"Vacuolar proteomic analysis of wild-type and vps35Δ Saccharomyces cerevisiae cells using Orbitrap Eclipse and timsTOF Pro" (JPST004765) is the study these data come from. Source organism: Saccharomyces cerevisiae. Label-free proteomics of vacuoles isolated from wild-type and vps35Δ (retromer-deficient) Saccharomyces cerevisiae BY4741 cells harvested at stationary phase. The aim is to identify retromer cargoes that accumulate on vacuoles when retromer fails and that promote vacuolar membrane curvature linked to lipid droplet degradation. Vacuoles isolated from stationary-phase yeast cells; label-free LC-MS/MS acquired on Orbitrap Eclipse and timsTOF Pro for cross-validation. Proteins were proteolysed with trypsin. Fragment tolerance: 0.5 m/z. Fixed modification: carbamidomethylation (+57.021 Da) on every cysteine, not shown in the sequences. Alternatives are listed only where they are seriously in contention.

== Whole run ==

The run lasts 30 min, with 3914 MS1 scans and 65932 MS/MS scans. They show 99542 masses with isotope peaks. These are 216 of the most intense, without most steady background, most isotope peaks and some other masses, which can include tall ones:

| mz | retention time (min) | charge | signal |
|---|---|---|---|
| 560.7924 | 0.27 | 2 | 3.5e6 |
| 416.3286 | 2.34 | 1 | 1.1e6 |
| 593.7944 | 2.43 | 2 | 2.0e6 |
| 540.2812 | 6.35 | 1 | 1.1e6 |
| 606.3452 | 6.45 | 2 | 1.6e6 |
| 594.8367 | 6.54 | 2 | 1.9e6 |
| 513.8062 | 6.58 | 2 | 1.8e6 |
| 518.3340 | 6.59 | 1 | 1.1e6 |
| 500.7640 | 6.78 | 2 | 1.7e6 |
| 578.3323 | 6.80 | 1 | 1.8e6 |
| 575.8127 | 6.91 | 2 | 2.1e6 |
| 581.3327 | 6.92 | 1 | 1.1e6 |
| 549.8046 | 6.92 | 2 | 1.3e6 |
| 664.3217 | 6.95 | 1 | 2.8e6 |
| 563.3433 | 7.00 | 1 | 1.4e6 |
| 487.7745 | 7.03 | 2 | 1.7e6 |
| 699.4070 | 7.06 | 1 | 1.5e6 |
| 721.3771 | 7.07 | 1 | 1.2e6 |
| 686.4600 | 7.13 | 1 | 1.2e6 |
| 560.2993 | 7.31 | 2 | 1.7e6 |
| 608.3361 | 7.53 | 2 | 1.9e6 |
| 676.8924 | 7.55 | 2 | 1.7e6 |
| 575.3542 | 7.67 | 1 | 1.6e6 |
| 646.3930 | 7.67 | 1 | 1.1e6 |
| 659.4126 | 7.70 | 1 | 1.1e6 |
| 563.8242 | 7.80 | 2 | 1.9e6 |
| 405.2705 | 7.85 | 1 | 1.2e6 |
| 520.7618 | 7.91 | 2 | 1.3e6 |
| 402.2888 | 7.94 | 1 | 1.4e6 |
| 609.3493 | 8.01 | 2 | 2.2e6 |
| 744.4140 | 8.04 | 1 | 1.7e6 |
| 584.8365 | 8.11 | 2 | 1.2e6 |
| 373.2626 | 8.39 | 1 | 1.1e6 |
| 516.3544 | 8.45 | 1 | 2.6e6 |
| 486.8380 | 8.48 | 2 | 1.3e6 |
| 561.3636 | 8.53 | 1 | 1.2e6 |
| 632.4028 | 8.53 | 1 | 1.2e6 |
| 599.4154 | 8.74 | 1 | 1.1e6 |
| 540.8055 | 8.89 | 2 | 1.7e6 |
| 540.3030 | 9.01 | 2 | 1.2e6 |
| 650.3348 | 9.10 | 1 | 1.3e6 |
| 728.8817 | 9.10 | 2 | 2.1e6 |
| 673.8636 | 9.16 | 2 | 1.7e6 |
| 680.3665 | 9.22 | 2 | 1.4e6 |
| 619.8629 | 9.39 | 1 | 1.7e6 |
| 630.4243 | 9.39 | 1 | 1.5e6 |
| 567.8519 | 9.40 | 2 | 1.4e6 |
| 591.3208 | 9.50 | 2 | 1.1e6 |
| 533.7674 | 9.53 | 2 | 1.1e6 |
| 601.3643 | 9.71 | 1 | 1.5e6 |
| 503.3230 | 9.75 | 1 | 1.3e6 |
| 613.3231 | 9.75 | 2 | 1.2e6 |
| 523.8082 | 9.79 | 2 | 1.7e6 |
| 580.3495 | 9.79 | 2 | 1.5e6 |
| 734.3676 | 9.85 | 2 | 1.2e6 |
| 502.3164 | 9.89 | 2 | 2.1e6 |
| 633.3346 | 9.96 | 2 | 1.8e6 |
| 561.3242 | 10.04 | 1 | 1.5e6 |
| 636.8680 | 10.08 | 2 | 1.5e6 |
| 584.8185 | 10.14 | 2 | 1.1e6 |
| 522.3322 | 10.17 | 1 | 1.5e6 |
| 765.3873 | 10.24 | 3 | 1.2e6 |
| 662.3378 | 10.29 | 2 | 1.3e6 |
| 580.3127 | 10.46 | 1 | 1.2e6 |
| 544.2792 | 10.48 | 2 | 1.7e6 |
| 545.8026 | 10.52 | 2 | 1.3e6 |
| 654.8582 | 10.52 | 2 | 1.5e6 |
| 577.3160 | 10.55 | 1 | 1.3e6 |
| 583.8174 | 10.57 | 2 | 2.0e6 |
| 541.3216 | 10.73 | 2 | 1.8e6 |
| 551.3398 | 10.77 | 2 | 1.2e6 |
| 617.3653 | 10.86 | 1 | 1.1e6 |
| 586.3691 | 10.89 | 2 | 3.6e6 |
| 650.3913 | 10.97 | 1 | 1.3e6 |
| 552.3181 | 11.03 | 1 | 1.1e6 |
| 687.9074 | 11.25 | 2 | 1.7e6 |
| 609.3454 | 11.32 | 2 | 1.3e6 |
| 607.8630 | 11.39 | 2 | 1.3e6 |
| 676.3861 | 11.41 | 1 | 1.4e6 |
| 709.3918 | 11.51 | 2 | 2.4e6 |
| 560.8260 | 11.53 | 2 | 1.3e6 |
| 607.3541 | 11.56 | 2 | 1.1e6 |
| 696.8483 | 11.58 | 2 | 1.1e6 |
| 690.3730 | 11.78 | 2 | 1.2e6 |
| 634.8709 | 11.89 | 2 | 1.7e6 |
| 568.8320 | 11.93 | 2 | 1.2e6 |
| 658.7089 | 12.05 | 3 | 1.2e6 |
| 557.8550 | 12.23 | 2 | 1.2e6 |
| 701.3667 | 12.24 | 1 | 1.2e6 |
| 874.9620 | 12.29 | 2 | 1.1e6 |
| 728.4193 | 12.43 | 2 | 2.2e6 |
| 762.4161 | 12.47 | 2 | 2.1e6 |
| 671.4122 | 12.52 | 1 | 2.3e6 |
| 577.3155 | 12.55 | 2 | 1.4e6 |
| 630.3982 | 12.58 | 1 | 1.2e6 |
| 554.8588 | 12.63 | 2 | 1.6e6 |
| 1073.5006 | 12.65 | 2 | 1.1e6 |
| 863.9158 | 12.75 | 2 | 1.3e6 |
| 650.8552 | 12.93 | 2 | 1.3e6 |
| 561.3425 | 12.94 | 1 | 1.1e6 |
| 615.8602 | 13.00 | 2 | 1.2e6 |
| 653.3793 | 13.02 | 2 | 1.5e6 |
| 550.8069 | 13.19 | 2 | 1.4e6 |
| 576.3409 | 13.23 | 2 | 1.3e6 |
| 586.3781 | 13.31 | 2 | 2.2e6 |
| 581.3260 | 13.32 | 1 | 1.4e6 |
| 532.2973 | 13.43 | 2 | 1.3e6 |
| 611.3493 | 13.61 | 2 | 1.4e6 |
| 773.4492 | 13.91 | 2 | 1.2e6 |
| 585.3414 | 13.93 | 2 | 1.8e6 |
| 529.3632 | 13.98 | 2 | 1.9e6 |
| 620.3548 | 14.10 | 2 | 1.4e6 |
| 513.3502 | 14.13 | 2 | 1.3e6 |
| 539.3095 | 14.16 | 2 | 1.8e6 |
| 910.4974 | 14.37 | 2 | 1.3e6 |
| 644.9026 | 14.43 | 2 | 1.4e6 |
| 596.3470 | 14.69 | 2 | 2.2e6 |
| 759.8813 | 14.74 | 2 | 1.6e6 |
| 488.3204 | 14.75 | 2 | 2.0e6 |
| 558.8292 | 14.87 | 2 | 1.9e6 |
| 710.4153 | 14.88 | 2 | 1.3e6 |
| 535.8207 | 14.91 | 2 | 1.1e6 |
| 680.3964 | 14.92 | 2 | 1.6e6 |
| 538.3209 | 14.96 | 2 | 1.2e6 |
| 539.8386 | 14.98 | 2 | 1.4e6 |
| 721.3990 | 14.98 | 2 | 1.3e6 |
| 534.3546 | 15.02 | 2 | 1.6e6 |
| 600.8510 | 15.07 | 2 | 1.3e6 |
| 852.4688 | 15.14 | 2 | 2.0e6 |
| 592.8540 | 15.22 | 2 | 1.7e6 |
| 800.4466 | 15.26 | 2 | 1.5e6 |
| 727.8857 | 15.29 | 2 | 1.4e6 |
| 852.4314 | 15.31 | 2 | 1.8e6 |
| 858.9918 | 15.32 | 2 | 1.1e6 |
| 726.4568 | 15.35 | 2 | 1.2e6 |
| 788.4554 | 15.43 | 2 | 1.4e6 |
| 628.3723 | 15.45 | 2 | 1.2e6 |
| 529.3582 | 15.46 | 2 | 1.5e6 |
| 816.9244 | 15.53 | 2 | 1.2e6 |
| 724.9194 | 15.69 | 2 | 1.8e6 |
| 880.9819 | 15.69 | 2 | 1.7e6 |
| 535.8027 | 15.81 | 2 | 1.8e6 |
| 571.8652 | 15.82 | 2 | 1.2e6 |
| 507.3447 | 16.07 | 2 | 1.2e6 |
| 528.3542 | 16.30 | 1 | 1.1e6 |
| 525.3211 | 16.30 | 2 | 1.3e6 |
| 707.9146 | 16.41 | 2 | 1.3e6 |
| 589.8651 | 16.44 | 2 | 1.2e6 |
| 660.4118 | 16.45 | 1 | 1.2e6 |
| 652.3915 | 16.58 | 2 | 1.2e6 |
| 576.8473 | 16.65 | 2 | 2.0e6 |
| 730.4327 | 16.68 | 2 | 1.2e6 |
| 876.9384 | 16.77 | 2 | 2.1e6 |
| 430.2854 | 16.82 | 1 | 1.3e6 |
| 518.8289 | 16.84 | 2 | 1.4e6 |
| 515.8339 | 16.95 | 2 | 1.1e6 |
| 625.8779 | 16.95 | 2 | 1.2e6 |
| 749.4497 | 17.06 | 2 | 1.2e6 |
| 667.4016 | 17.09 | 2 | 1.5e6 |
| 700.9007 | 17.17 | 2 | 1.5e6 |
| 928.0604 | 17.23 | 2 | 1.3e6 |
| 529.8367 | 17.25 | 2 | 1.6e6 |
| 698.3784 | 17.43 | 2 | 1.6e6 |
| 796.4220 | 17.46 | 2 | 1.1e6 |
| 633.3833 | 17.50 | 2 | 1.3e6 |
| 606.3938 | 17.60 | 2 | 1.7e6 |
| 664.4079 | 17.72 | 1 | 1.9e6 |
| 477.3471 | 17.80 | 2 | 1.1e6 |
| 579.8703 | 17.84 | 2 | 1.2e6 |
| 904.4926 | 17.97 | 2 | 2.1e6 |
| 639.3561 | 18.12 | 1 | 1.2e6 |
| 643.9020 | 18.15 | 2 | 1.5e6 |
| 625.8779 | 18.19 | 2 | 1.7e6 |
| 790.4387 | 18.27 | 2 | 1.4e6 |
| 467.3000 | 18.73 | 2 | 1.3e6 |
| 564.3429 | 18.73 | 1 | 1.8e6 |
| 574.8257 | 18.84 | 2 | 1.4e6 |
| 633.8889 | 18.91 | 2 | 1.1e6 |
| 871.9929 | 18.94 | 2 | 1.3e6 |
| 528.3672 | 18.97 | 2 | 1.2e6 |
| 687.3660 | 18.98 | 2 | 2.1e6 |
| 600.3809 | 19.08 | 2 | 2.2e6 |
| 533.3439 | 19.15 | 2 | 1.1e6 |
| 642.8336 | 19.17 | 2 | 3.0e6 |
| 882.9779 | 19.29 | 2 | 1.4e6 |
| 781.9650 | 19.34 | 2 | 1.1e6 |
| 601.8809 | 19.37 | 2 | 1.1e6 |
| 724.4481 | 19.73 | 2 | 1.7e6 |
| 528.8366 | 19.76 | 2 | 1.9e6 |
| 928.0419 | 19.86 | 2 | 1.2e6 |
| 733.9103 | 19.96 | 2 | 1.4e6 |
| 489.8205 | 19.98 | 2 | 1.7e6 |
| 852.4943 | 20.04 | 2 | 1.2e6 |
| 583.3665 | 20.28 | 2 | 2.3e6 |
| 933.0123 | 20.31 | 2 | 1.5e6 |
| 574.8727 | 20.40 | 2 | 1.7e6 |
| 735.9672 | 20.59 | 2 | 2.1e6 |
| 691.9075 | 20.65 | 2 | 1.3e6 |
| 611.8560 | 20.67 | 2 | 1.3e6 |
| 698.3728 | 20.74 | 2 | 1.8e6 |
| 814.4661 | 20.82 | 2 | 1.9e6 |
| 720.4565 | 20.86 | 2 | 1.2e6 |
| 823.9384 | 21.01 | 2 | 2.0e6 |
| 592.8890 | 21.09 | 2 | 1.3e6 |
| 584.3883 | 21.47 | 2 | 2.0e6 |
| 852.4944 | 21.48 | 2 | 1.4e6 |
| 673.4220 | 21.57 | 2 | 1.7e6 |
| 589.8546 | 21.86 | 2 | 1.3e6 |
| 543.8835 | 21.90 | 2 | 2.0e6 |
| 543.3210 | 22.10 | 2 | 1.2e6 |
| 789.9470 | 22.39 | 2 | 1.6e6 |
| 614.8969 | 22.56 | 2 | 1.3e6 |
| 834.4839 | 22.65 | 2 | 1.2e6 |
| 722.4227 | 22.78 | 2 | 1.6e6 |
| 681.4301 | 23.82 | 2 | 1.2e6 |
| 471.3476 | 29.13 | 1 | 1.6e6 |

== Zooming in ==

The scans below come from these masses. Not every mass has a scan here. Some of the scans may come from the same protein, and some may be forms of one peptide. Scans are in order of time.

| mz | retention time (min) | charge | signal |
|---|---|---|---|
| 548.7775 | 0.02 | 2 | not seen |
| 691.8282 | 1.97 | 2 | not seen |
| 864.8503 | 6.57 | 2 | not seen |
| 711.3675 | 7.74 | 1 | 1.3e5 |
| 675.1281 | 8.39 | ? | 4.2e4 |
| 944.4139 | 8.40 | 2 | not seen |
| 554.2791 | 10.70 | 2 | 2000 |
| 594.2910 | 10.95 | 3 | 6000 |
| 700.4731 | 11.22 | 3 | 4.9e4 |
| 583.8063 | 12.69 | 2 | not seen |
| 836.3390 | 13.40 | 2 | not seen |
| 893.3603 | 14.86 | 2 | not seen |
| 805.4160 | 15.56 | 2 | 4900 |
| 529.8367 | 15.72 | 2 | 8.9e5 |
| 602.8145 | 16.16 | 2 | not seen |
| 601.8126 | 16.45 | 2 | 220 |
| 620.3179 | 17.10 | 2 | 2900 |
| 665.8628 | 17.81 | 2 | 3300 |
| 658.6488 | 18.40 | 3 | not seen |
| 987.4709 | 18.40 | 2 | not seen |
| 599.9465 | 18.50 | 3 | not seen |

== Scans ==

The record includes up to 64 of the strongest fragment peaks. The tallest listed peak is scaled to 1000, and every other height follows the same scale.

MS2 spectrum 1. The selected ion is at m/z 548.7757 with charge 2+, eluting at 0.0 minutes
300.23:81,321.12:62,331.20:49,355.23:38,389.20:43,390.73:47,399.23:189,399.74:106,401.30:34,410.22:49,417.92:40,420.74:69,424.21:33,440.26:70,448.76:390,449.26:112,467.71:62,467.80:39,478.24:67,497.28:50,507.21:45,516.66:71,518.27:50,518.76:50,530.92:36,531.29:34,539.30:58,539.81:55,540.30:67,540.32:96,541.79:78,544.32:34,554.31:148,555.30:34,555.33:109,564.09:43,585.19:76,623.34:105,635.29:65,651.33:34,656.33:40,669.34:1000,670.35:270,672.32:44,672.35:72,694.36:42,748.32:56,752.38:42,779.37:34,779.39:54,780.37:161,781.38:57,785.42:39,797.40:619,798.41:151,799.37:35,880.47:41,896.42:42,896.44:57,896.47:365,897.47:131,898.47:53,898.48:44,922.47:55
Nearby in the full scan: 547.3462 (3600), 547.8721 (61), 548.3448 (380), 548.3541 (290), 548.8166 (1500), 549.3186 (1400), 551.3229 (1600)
Candidate peptides:
#1 TVVQN[Deamidated]GANHR: high
Source protein: ERAD-associated E3 ubiquitin-protein ligase component HRD3 (HRD3, Q05787)
Ions assigned: y4 = 497.28; y5 = 554.31; y6 = 669.34; y7 = 797.40; y7^2+ = 399.23; y8 = 896.47; y8^2+ = 448.76; b3 = 300.23; b8 = 785.42; b9 = 922.47; y7-17 = 780.37; b4-18 = 410.22; y5 isotope = 555.30; y6 isotope = 670.35; y7-17 isotope = 781.38; y7 isotope = 798.41; y8 isotope = 897.47

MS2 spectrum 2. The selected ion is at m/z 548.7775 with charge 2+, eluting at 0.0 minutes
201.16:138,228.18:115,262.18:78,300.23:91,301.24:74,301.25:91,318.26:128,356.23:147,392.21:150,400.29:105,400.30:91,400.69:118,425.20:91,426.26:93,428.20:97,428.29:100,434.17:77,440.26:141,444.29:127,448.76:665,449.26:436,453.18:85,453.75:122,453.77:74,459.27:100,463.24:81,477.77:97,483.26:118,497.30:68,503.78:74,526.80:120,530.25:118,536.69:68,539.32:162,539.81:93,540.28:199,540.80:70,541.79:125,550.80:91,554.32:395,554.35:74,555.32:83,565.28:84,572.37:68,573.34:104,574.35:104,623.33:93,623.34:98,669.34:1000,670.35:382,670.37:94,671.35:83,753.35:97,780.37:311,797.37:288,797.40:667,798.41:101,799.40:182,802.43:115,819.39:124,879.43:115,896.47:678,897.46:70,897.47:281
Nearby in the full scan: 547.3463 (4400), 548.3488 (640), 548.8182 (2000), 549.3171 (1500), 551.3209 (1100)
The same precursor as scan 1 and at about the same time. Shared peaks include scan 1's b3, y4, y5, y6, y7, y8 and y8^2+.
Candidate peptides:
#1 TVVQN[Deamidated]GANHR: high
Source protein: ERAD-associated E3 ubiquitin-protein ligase component HRD3 (HRD3, Q05787)
Ions assigned: y3 = 426.26; y4 = 497.30; y5 = 554.32; y6 = 669.34; y7 = 797.40; y8 = 896.47; y8^2+ = 448.76; b2 = 201.16; b3 = 300.23; b4 = 428.29; y7-17 = 780.37; y8-17 = 879.43; a4 = 400.29; a6 = 572.37; prec-18^2+ = 539.81; y6 isotope = 670.35; y7 isotope = 798.41; y8 isotope = 897.46

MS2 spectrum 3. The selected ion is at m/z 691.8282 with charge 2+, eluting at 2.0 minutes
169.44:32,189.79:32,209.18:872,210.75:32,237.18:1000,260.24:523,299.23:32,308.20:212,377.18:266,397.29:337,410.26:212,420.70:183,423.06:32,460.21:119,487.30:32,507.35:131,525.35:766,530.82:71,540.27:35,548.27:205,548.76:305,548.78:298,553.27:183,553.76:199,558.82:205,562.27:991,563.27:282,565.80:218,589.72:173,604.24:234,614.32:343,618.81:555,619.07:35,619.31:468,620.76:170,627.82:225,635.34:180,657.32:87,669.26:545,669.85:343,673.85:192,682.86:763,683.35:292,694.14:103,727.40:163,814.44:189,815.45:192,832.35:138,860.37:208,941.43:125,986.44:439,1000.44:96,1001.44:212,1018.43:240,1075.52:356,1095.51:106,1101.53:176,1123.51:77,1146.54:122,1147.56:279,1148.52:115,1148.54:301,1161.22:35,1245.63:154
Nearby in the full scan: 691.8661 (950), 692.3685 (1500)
Candidate peptides:
#1 HVATCSSDQHIK: high
Source protein: Nucleoporin SEH1 (SEH1, P53011)
Ions assigned: y2 = 260.24; y3 = 397.29; y4 = 525.35; y6 = 727.40; y7 = 814.44; y9 = 1075.52; y10 = 1146.54; y11 = 1245.63; b2 = 237.18; b3 = 308.20; b9 = 986.44; b10 = 1123.51; b10^2+ = 562.27; b11^2+ = 618.81; y4-18 = 507.35; a2 = 209.18; a10 = 1095.51; prec-18^2+ = 682.86

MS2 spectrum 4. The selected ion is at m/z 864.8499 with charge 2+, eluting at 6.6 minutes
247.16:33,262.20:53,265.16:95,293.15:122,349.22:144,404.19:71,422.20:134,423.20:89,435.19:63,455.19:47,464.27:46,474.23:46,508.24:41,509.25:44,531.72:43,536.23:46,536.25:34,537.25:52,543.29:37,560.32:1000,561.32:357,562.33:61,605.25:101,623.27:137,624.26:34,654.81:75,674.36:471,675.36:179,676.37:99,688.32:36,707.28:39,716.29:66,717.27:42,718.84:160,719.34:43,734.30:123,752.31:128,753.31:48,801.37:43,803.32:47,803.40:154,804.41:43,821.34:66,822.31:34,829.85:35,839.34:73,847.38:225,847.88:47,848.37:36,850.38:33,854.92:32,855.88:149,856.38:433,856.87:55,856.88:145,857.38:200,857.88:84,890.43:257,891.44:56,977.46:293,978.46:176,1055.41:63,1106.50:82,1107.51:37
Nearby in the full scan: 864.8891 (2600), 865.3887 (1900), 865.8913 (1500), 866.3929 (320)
Candidate peptides:
#1 EYENSESSENPNSSR: high
Source protein: Valine/tyrosine/tryptophan amino-acid permease 1 (TAT1, P38085)
Ions assigned: y2 = 262.20; y3 = 349.22; y5 = 560.32; y6 = 674.36; y7 = 803.40; y8 = 890.43; y9 = 977.46; y10 = 1106.50; y13^2+ = 718.84; b2 = 293.15; b3 = 422.20; b4 = 536.23; b5 = 623.27; b6 = 752.31; b7 = 839.34; b9 = 1055.41; y5-17 = 543.29; b3-18 = 404.19; b5-18 = 605.25; b6-18 = 734.30; b7-18 = 821.34; a2 = 265.16; a4 = 508.24; prec-18^2+ = 855.88; y5 isotope = 561.32; b5 isotope = 624.26; y6 isotope = 675.36; b6 isotope = 753.31; y7 isotope = 804.41; y8 isotope = 891.44; y9 isotope = 978.46; y10 isotope = 1107.51

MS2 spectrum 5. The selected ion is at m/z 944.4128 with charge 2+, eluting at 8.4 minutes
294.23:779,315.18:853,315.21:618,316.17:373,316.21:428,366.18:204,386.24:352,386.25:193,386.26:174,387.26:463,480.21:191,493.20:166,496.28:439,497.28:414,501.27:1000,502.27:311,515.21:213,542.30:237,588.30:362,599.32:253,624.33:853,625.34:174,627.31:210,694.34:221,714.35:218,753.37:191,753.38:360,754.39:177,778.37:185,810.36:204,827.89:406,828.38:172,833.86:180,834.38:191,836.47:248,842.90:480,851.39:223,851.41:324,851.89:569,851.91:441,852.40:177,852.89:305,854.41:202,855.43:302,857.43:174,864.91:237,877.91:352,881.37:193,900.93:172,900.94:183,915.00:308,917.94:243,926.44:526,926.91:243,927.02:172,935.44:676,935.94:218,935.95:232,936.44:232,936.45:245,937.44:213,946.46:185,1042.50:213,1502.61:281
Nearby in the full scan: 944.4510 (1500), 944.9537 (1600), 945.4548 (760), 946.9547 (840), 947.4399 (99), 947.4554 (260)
Candidate peptides:
#1 SVQADSGSNSTTEQSDFK: high
Source protein: Protein SSD1 (SSD1, P24276)
Ions assigned: y2 = 294.23; y4 = 496.28; y5 = 624.33; y6 = 753.38; y7 = 854.41; y9 = 1042.50; y13^2+ = 694.34; y14 = 1502.61; y16^2+ = 851.41; y17^2+ = 900.94; b3 = 315.18; b4 = 386.24; b5 = 501.27; b6 = 588.30; y7-18 = 836.47; y15-18^2+ = 778.37; b7-18 = 627.31; b8-18 = 714.35; b9-18 = 828.38; prec-18^2+ = 935.44; b5 isotope = 502.27; y5 isotope = 625.34; y6 isotope = 754.39

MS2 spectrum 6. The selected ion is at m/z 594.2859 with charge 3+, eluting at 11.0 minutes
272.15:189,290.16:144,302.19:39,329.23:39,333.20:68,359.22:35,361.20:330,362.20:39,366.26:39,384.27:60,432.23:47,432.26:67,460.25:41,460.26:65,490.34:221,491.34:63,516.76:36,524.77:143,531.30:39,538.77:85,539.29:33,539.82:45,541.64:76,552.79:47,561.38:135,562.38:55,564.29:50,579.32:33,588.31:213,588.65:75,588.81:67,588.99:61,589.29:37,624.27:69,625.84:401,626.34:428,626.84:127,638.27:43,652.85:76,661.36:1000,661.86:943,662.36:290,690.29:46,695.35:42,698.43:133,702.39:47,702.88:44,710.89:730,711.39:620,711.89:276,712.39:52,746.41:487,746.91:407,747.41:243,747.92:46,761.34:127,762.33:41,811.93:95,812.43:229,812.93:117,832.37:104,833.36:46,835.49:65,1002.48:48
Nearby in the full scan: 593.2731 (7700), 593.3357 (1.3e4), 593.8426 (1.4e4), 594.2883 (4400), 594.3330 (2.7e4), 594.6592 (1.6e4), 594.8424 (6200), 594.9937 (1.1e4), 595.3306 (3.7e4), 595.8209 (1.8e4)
Candidate peptides:
#1 GTMAVAGDNEHHAPFVK: high
Source protein: Vacuolar amino acid transporter 7 (AVT7, P40501)
Ions assigned: y4 = 490.34; y5 = 561.38; y6 = 698.43; y7 = 835.49; y11^2+ = 625.84; y12^2+ = 661.36; y13^2+ = 710.89; y14^2+ = 746.41; y15^2+ = 811.93; b3 = 290.16; b4 = 361.20; b5 = 460.26; b6 = 531.30; b7 = 588.31; b3-18 = 272.15; a4 = 333.20; a5 = 432.26; b4 isotope = 362.20; y4 isotope = 491.34; y5 isotope = 562.38

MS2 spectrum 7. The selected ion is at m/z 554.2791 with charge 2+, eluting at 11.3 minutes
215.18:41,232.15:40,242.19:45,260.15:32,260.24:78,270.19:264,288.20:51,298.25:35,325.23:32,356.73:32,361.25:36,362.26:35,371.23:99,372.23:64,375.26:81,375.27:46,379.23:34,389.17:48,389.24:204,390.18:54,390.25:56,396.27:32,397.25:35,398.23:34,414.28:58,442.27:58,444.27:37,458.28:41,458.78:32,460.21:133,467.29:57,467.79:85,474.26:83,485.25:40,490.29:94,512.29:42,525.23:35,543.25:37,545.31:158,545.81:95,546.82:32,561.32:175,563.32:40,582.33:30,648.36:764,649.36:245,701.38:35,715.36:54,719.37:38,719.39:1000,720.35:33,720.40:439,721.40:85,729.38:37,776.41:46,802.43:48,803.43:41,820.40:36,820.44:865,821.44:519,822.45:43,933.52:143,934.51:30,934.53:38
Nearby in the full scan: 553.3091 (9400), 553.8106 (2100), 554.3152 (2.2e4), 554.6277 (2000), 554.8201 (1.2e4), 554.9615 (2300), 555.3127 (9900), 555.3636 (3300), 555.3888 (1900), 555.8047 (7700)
Candidate peptides:
#1 SSLTASADDLK: high
Source protein: Vacuolar import and degradation protein 27 (VID27, P40157)
Ions assigned: y3 = 375.26; y4 = 490.29; y5 = 561.32; y6 = 648.36; y7 = 719.39; y8 = 820.44; y9 = 933.52; y9^2+ = 467.29; b3 = 288.20; b4 = 389.24; b5 = 460.21; y2-18 = 242.19; y5-18 = 543.25; y7-18 = 701.38; y8-18 = 802.43; b3-18 = 270.19; b4-18 = 371.23; b5-18 = 442.27; b8-18 = 715.36; a4 = 361.25; prec-18^2+ = 545.31; b4 isotope = 390.18; y6 isotope = 649.36; y7 isotope = 720.35; y8 isotope = 821.44; y9 isotope = 934.51

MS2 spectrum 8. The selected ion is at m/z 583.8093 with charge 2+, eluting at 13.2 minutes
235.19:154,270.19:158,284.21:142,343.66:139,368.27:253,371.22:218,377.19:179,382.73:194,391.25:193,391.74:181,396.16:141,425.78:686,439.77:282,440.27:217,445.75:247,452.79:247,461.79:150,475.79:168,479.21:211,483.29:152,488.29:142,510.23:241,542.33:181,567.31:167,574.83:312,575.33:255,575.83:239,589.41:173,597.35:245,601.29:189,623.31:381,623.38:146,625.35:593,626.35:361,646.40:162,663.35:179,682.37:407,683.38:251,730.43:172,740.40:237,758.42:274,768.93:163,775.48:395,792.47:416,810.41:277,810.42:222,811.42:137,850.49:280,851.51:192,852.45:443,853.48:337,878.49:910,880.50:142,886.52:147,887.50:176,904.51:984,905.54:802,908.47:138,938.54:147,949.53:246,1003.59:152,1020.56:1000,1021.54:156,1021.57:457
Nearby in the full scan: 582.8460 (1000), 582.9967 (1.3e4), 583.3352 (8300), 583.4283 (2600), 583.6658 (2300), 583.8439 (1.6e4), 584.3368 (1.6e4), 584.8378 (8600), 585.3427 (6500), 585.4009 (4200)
Candidate peptides: unidentified

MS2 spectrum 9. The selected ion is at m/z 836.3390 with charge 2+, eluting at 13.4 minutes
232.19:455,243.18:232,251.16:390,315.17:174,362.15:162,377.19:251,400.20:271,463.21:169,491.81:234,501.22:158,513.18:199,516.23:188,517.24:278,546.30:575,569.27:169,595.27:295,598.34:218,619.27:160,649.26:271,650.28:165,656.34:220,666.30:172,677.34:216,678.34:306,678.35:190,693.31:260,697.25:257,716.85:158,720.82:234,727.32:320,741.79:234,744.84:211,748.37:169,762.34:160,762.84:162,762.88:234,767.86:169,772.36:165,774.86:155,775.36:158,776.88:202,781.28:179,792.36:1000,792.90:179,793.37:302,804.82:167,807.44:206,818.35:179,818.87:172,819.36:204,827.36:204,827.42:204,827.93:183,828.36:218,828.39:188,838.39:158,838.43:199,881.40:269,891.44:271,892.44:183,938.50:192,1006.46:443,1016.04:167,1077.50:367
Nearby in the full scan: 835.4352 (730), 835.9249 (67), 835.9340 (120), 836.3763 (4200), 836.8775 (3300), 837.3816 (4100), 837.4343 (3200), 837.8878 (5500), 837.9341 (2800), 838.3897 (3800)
Candidate peptides:
#1 MFDNSADVDMDAQGR: high
Source protein: Nucleoporin SEH1 (SEH1, P53011)
Ions assigned: y2 = 232.19; y5 = 546.30; y6 = 677.34; y7 = 792.36; y8 = 891.44; y9 = 1006.46; y10 = 1077.50; b5 = 595.27; b6 = 666.30; b7 = 781.28; y7-17 = 775.36; b6-17 = 649.26; a2 = 251.16; prec-18^2+ = 827.36; y8 isotope = 892.44

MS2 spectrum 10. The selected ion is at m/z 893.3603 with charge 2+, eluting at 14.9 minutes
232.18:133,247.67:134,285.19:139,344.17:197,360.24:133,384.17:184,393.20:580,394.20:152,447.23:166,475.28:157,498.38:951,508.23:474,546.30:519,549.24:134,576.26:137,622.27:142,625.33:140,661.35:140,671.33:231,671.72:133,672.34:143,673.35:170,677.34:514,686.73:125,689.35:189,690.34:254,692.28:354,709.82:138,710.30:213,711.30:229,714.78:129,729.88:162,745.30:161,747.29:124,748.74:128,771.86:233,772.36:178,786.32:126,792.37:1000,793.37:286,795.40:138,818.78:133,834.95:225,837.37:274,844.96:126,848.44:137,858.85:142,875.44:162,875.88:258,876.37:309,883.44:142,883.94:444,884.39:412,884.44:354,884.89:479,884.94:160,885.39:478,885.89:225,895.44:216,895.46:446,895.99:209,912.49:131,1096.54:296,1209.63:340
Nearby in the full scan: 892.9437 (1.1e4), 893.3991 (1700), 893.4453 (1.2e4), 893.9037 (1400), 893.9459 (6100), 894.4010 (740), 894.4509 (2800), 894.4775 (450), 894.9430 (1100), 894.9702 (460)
Relative to scan 9, the neutral mass is about 114.04 Da heavier. The peaks in common include that scan's y2, y5, y6 and y7. Shifted by that mass: that scan's b7 to 895.46 (b8 here).
Candidate peptides:
#1 NMFDNSADVDMDAQGR: high
Source protein: Nucleoporin SEH1 (SEH1, P53011)
Ions assigned: y2 = 232.18; y3 = 360.24; y5 = 546.30; y6 = 677.34; y7 = 792.37; b3 = 393.20; b4 = 508.23; b5 = 622.27; b8 = 895.46; b6-17 = 692.28; prec-18^2+ = 883.94; b3 isotope = 394.20; y7 isotope = 793.37

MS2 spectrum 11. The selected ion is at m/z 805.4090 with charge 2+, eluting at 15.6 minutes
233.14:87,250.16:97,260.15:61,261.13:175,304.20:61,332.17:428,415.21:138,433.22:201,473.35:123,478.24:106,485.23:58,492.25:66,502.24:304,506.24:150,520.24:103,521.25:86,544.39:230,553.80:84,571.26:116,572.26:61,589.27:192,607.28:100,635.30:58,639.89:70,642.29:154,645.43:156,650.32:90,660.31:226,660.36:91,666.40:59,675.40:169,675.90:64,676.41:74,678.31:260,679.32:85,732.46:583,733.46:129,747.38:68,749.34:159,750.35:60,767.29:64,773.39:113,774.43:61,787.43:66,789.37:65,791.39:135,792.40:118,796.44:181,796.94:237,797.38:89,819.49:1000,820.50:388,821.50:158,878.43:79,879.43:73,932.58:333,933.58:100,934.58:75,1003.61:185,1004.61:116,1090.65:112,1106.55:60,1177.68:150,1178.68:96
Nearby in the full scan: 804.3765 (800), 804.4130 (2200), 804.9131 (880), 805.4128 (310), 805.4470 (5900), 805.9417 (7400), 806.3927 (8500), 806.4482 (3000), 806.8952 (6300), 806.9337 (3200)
Candidate peptides:
#1 MEATSSALSSTANLVK: high
Source protein: Vacuolar amino acid transporter 7 (AVT7, P40501)
Ions assigned: y4 = 473.35; y5 = 544.39; y6 = 645.43; y7 = 732.46; y8 = 819.49; y9 = 932.58; y10 = 1003.61; y11 = 1090.65; y12 = 1177.68; y13^2+ = 639.89; y14^2+ = 675.40; b2 = 261.13; b3 = 332.17; b4 = 433.22; b5 = 520.24; b6 = 607.28; b7 = 678.31; b8 = 791.39; b9 = 878.43; y14-18^2+ = 666.40; b4-18 = 415.21; b6-18 = 589.27; b7-18 = 660.31; b8-18 = 773.39; a2 = 233.14; a3 = 304.20; a5 = 492.25; a7 = 650.32; b5-18 or y10^2+ = 502.24; prec-18^2+ = 796.44; b7 isotope = 679.32; y7 isotope = 733.46; b8-18 isotope = 774.43; y8 isotope = 820.50; y9 isotope = 933.58; y10 isotope = 1004.61; y12 isotope = 1178.68

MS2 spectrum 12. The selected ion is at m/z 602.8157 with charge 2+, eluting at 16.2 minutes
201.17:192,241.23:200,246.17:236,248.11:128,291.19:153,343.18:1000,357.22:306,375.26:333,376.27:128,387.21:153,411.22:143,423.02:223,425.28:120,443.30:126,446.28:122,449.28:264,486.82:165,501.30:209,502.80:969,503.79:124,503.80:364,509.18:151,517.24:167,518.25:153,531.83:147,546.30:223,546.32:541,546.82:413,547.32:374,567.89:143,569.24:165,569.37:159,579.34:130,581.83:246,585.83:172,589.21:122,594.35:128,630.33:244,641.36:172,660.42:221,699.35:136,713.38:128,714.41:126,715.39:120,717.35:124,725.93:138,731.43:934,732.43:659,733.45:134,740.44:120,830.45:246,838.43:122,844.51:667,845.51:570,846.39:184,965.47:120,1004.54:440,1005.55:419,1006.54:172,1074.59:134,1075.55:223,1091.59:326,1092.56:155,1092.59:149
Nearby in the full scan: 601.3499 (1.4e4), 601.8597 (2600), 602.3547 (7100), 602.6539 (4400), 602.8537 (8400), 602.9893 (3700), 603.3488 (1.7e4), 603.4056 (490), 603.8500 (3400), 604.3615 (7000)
Candidate peptides:
#1 ISCLQDLVEK: high
Source protein: Transcriptional repressor OPI1 (OPI1, P21957)
Ions assigned: y3 = 375.26; y6 = 731.43; y7 = 844.51; y7^2+ = 423.02; y8 = 1004.54; y8^2+ = 502.80; y9 = 1091.59; y9^2+ = 546.32; b2 = 201.17; b6 = 717.35; b7 = 830.45; y6-18 = 713.38; y9-17 = 1074.59; b3-18 = 343.18; b6-18 = 699.35; a4 = 446.28; y3-18 or y6-18^2+ = 357.22; y9 isotope = 1092.56

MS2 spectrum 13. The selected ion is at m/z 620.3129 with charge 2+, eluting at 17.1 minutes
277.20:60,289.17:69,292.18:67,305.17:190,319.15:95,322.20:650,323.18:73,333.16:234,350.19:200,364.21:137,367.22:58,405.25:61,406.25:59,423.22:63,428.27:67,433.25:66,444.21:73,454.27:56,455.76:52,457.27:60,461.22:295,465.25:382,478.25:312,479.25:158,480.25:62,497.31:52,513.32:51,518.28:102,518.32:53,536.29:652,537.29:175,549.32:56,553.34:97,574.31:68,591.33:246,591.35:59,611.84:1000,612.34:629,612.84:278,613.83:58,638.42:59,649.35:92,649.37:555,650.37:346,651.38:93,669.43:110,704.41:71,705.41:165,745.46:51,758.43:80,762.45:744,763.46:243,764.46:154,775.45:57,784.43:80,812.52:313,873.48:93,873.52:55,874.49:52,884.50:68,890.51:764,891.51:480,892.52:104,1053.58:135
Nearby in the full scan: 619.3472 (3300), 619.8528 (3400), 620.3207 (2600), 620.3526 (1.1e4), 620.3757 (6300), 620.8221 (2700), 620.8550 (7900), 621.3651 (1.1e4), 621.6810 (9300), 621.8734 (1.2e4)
Candidate peptides:
#1 WYQLIATGCK: high
Source protein: Nucleoporin SEH1 (SEH1, P53011)
Ions assigned: y3 = 364.21; y4 = 465.25; y5 = 536.29; y6 = 649.37; y7 = 762.45; y8 = 890.51; y9 = 1053.58; b2 = 350.19; b3 = 478.25; b4 = 591.33; b5 = 704.41; b6 = 775.45; y2-18 = 289.17; y7-17 = 745.46; y8-17 = 873.48; b2-17 = 333.16; b3-17 = 461.22; b4-17 = 574.31; b6-17 = 758.43; a2 = 322.20; y5-18 or y9-18^2+ = 518.28; y5 isotope = 537.29; y7 isotope = 763.46; y8 isotope = 891.51

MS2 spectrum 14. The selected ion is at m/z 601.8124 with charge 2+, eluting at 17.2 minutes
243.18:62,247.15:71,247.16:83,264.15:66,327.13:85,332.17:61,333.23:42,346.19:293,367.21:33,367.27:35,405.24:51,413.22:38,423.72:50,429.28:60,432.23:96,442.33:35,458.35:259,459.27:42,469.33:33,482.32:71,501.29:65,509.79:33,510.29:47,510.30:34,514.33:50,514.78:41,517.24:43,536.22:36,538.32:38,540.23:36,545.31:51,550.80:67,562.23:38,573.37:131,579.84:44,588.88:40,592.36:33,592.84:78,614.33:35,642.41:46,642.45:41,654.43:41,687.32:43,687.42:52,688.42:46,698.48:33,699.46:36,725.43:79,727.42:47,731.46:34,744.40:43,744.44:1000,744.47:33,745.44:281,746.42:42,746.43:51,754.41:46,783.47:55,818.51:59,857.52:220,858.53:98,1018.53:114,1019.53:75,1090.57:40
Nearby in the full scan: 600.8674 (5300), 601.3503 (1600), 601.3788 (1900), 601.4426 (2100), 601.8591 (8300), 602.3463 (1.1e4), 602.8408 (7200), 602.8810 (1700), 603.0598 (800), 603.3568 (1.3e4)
Candidate peptides:
#1 LACLGN[Deamidated]DGILR: low
Source protein: Nucleoporin SEH1 (SEH1, P53011), if the peptide is right
Ions assigned: y5 = 573.37; y8 = 858.53; y9 = 1018.53; b3-18 = 327.13; y4 or b4 = 458.35; y9 isotope = 1019.53

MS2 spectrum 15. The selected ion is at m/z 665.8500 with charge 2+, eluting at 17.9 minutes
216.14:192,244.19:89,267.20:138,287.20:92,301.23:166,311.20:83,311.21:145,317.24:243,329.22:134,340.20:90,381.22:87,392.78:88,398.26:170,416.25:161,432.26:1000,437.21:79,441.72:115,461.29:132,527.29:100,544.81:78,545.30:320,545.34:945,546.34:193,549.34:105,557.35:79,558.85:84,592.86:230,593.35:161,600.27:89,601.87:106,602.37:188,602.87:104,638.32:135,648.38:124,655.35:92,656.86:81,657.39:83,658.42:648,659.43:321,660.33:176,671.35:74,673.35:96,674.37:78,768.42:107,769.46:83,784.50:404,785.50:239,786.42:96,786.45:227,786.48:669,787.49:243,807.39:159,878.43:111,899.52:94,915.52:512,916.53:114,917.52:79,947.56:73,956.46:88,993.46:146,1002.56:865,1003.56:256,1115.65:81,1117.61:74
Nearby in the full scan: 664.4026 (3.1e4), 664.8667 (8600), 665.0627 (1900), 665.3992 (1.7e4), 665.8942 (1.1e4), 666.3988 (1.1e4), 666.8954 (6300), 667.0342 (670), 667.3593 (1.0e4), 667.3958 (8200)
Candidate peptides:
#1 GASLSEQLLDAAR: high
Source protein: Ankyrin repeat-containing protein YGL242C (YGL242C, P53066)
Ions assigned: y3 = 317.24; y4 = 432.26; y6 = 658.42; y7 = 786.48; y8 = 915.52; y9 = 1002.56; y10 = 1115.65; y11^2+ = 601.87; b3 = 216.14; b4 = 329.22; b5 = 416.25; b7 = 673.35; b9 = 899.52; b4-18 = 311.21; b5-18 = 398.26; b7-18 = 655.35; a4 = 301.23; b6-18 or y5-18 = 527.29; y5 or b6 = 545.30; b8-18 or y7-18 = 768.42; prec-18^2+ = 656.86; y6 isotope = 659.43; y7 isotope = 787.49; y8 isotope = 916.53; y9 isotope = 1003.56

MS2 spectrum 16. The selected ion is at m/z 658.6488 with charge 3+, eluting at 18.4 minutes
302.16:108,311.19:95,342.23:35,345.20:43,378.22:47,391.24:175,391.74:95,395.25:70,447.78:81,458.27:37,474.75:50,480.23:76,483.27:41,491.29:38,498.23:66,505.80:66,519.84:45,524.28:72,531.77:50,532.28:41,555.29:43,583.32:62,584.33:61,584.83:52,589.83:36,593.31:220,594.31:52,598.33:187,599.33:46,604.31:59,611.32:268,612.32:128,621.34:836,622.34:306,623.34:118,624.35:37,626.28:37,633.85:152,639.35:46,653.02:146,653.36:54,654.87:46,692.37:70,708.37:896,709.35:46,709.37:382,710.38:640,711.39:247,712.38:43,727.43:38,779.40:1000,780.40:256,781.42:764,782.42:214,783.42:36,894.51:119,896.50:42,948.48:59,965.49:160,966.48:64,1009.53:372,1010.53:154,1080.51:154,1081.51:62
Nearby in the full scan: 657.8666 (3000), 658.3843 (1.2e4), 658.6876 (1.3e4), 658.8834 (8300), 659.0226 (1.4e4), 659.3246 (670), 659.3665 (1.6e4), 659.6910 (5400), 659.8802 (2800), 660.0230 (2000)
Candidate peptides:
#1 AHDSSIVAIDWASPEYGR: high
Source protein: Nucleoporin SEH1 (SEH1, P53011)
Ions assigned: y3 = 395.25; y4 = 524.28; y5 = 621.34; y5^2+ = 311.19; y6 = 708.37; y7 = 779.40; y8 = 965.49; y8^2+ = 483.27; y9 = 1080.51; b5 = 498.23; b6 = 611.32; b7 = 710.38; b8 = 781.42; b8^2+ = 391.24; b9 = 894.51; b9^2+ = 447.78; b10 = 1009.53; b11^2+ = 598.33; b12^2+ = 633.85; y3-17 = 378.22; y5-17 = 604.31; y8-17 = 948.48; b5-18 = 480.23; b6-18 = 593.31; b7-18 = 692.37; a6 = 583.32; prec-18^3+ = 653.02; b6-18 isotope = 594.31; b6 isotope = 612.32; y5 isotope = 622.34; y6 isotope = 709.35; b7 isotope = 711.39; y7 isotope = 780.40; y8 isotope = 966.48; b10 isotope = 1010.53; y9 isotope = 1081.51

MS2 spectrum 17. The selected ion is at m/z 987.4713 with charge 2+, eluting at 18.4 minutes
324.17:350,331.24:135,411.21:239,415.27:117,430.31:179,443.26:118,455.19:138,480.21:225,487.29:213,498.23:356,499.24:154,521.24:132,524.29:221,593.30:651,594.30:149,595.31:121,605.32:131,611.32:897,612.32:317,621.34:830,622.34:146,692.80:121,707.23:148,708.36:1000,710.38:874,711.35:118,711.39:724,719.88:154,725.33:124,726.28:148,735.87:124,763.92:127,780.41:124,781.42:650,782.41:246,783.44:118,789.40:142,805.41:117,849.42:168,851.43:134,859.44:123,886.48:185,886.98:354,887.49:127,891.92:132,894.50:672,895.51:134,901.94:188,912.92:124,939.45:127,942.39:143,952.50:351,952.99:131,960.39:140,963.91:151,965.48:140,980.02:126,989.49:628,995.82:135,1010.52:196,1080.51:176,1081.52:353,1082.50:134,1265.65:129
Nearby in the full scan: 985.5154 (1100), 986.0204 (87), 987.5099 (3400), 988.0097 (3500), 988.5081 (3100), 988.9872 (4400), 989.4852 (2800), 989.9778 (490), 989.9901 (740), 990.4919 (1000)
Same neutral mass as scan 16, at another charge and at about the same time. The peaks in common include that scan's b7, b8, b9, y4, y5, y6, y8 and y9.
Candidate peptides:
#1 AHDSSIVAIDWASPEYGR: high
Source protein: Nucleoporin SEH1 (SEH1, P53011)
Ions assigned: y4 = 524.29; y5 = 621.34; y6 = 708.36; y8 = 965.48; y9 = 1080.51; b3 = 324.17; b4 = 411.21; b5 = 498.23; b6 = 611.32; b7 = 710.38; b8 = 781.42; b9 = 894.50; b5-18 = 480.21; b6-18 = 593.30; b5 isotope = 499.24; b6-18 isotope = 594.30; b6 isotope = 612.32; y5 isotope = 622.34; b7 isotope = 711.35; b8 isotope = 782.41; b9 isotope = 895.51

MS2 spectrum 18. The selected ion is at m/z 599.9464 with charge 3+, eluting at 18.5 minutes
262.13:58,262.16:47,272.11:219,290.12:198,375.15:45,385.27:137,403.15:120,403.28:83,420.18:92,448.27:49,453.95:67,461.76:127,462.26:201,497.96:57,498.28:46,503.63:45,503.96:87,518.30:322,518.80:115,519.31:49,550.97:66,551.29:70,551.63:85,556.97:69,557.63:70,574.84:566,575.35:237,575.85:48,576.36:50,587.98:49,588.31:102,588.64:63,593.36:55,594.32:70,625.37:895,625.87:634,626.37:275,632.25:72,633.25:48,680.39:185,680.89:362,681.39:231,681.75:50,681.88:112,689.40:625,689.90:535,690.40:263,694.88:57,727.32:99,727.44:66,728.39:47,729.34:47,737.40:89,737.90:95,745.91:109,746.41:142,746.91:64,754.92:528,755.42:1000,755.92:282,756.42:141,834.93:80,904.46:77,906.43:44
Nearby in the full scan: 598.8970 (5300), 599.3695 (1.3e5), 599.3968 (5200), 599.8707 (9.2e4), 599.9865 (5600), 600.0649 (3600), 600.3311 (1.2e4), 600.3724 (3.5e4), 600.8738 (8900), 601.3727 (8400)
Candidate peptides: no reliable match

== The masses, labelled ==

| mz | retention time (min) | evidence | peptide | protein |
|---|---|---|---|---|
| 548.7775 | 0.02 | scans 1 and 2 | TVVQN[Deamidated]GANHR | HRD3 |
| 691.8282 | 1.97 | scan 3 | HVATCSSDQHIK | SEH1 |
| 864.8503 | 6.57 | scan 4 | EYENSESSENPNSSR | TAT1 |
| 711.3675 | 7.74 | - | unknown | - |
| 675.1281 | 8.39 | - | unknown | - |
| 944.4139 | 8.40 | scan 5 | SVQADSGSNSTTEQSDFK | SSD1 |
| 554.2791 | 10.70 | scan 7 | SSLTASADDLK | VID27 |
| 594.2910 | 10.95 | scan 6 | GTMAVAGDNEHHAPFVK | AVT7 |
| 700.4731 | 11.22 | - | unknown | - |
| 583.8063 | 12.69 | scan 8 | unknown | - |
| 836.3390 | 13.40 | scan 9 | MFDNSADVDMDAQGR | SEH1 |
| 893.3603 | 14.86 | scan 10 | NMFDNSADVDMDAQGR | SEH1 |
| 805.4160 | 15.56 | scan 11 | MEATSSALSSTANLVK | AVT7 |
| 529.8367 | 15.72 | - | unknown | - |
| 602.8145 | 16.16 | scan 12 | ISCLQDLVEK | OPI1 |
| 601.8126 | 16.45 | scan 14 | LACLGN[Deamidated]DGILR (only a guess) | SEH1, if the peptide is right |
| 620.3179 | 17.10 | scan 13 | WYQLIATGCK | SEH1 |
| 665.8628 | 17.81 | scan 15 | GASLSEQLLDAAR | YGL242C |
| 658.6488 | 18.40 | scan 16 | AHDSSIVAIDWASPEYGR | SEH1 |
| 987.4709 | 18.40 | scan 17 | AHDSSIVAIDWASPEYGR | SEH1 |
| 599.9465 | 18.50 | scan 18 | unknown | - |

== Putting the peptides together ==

- Scans 3, 9, 10, 13, 16 and 17: 5 peptides of Nucleoporin SEH1 (SEH1, P53011). These scans cover residues 23-34, 53-70, 227-236 and 262-277 of its 349 residues. Scan 14 may belong here too.
- Scans 6 and 11: 2 peptides of Vacuolar amino acid transporter 7 (AVT7, P40501). These scans cover residues 1-16 and 374-390 of its 490 residues.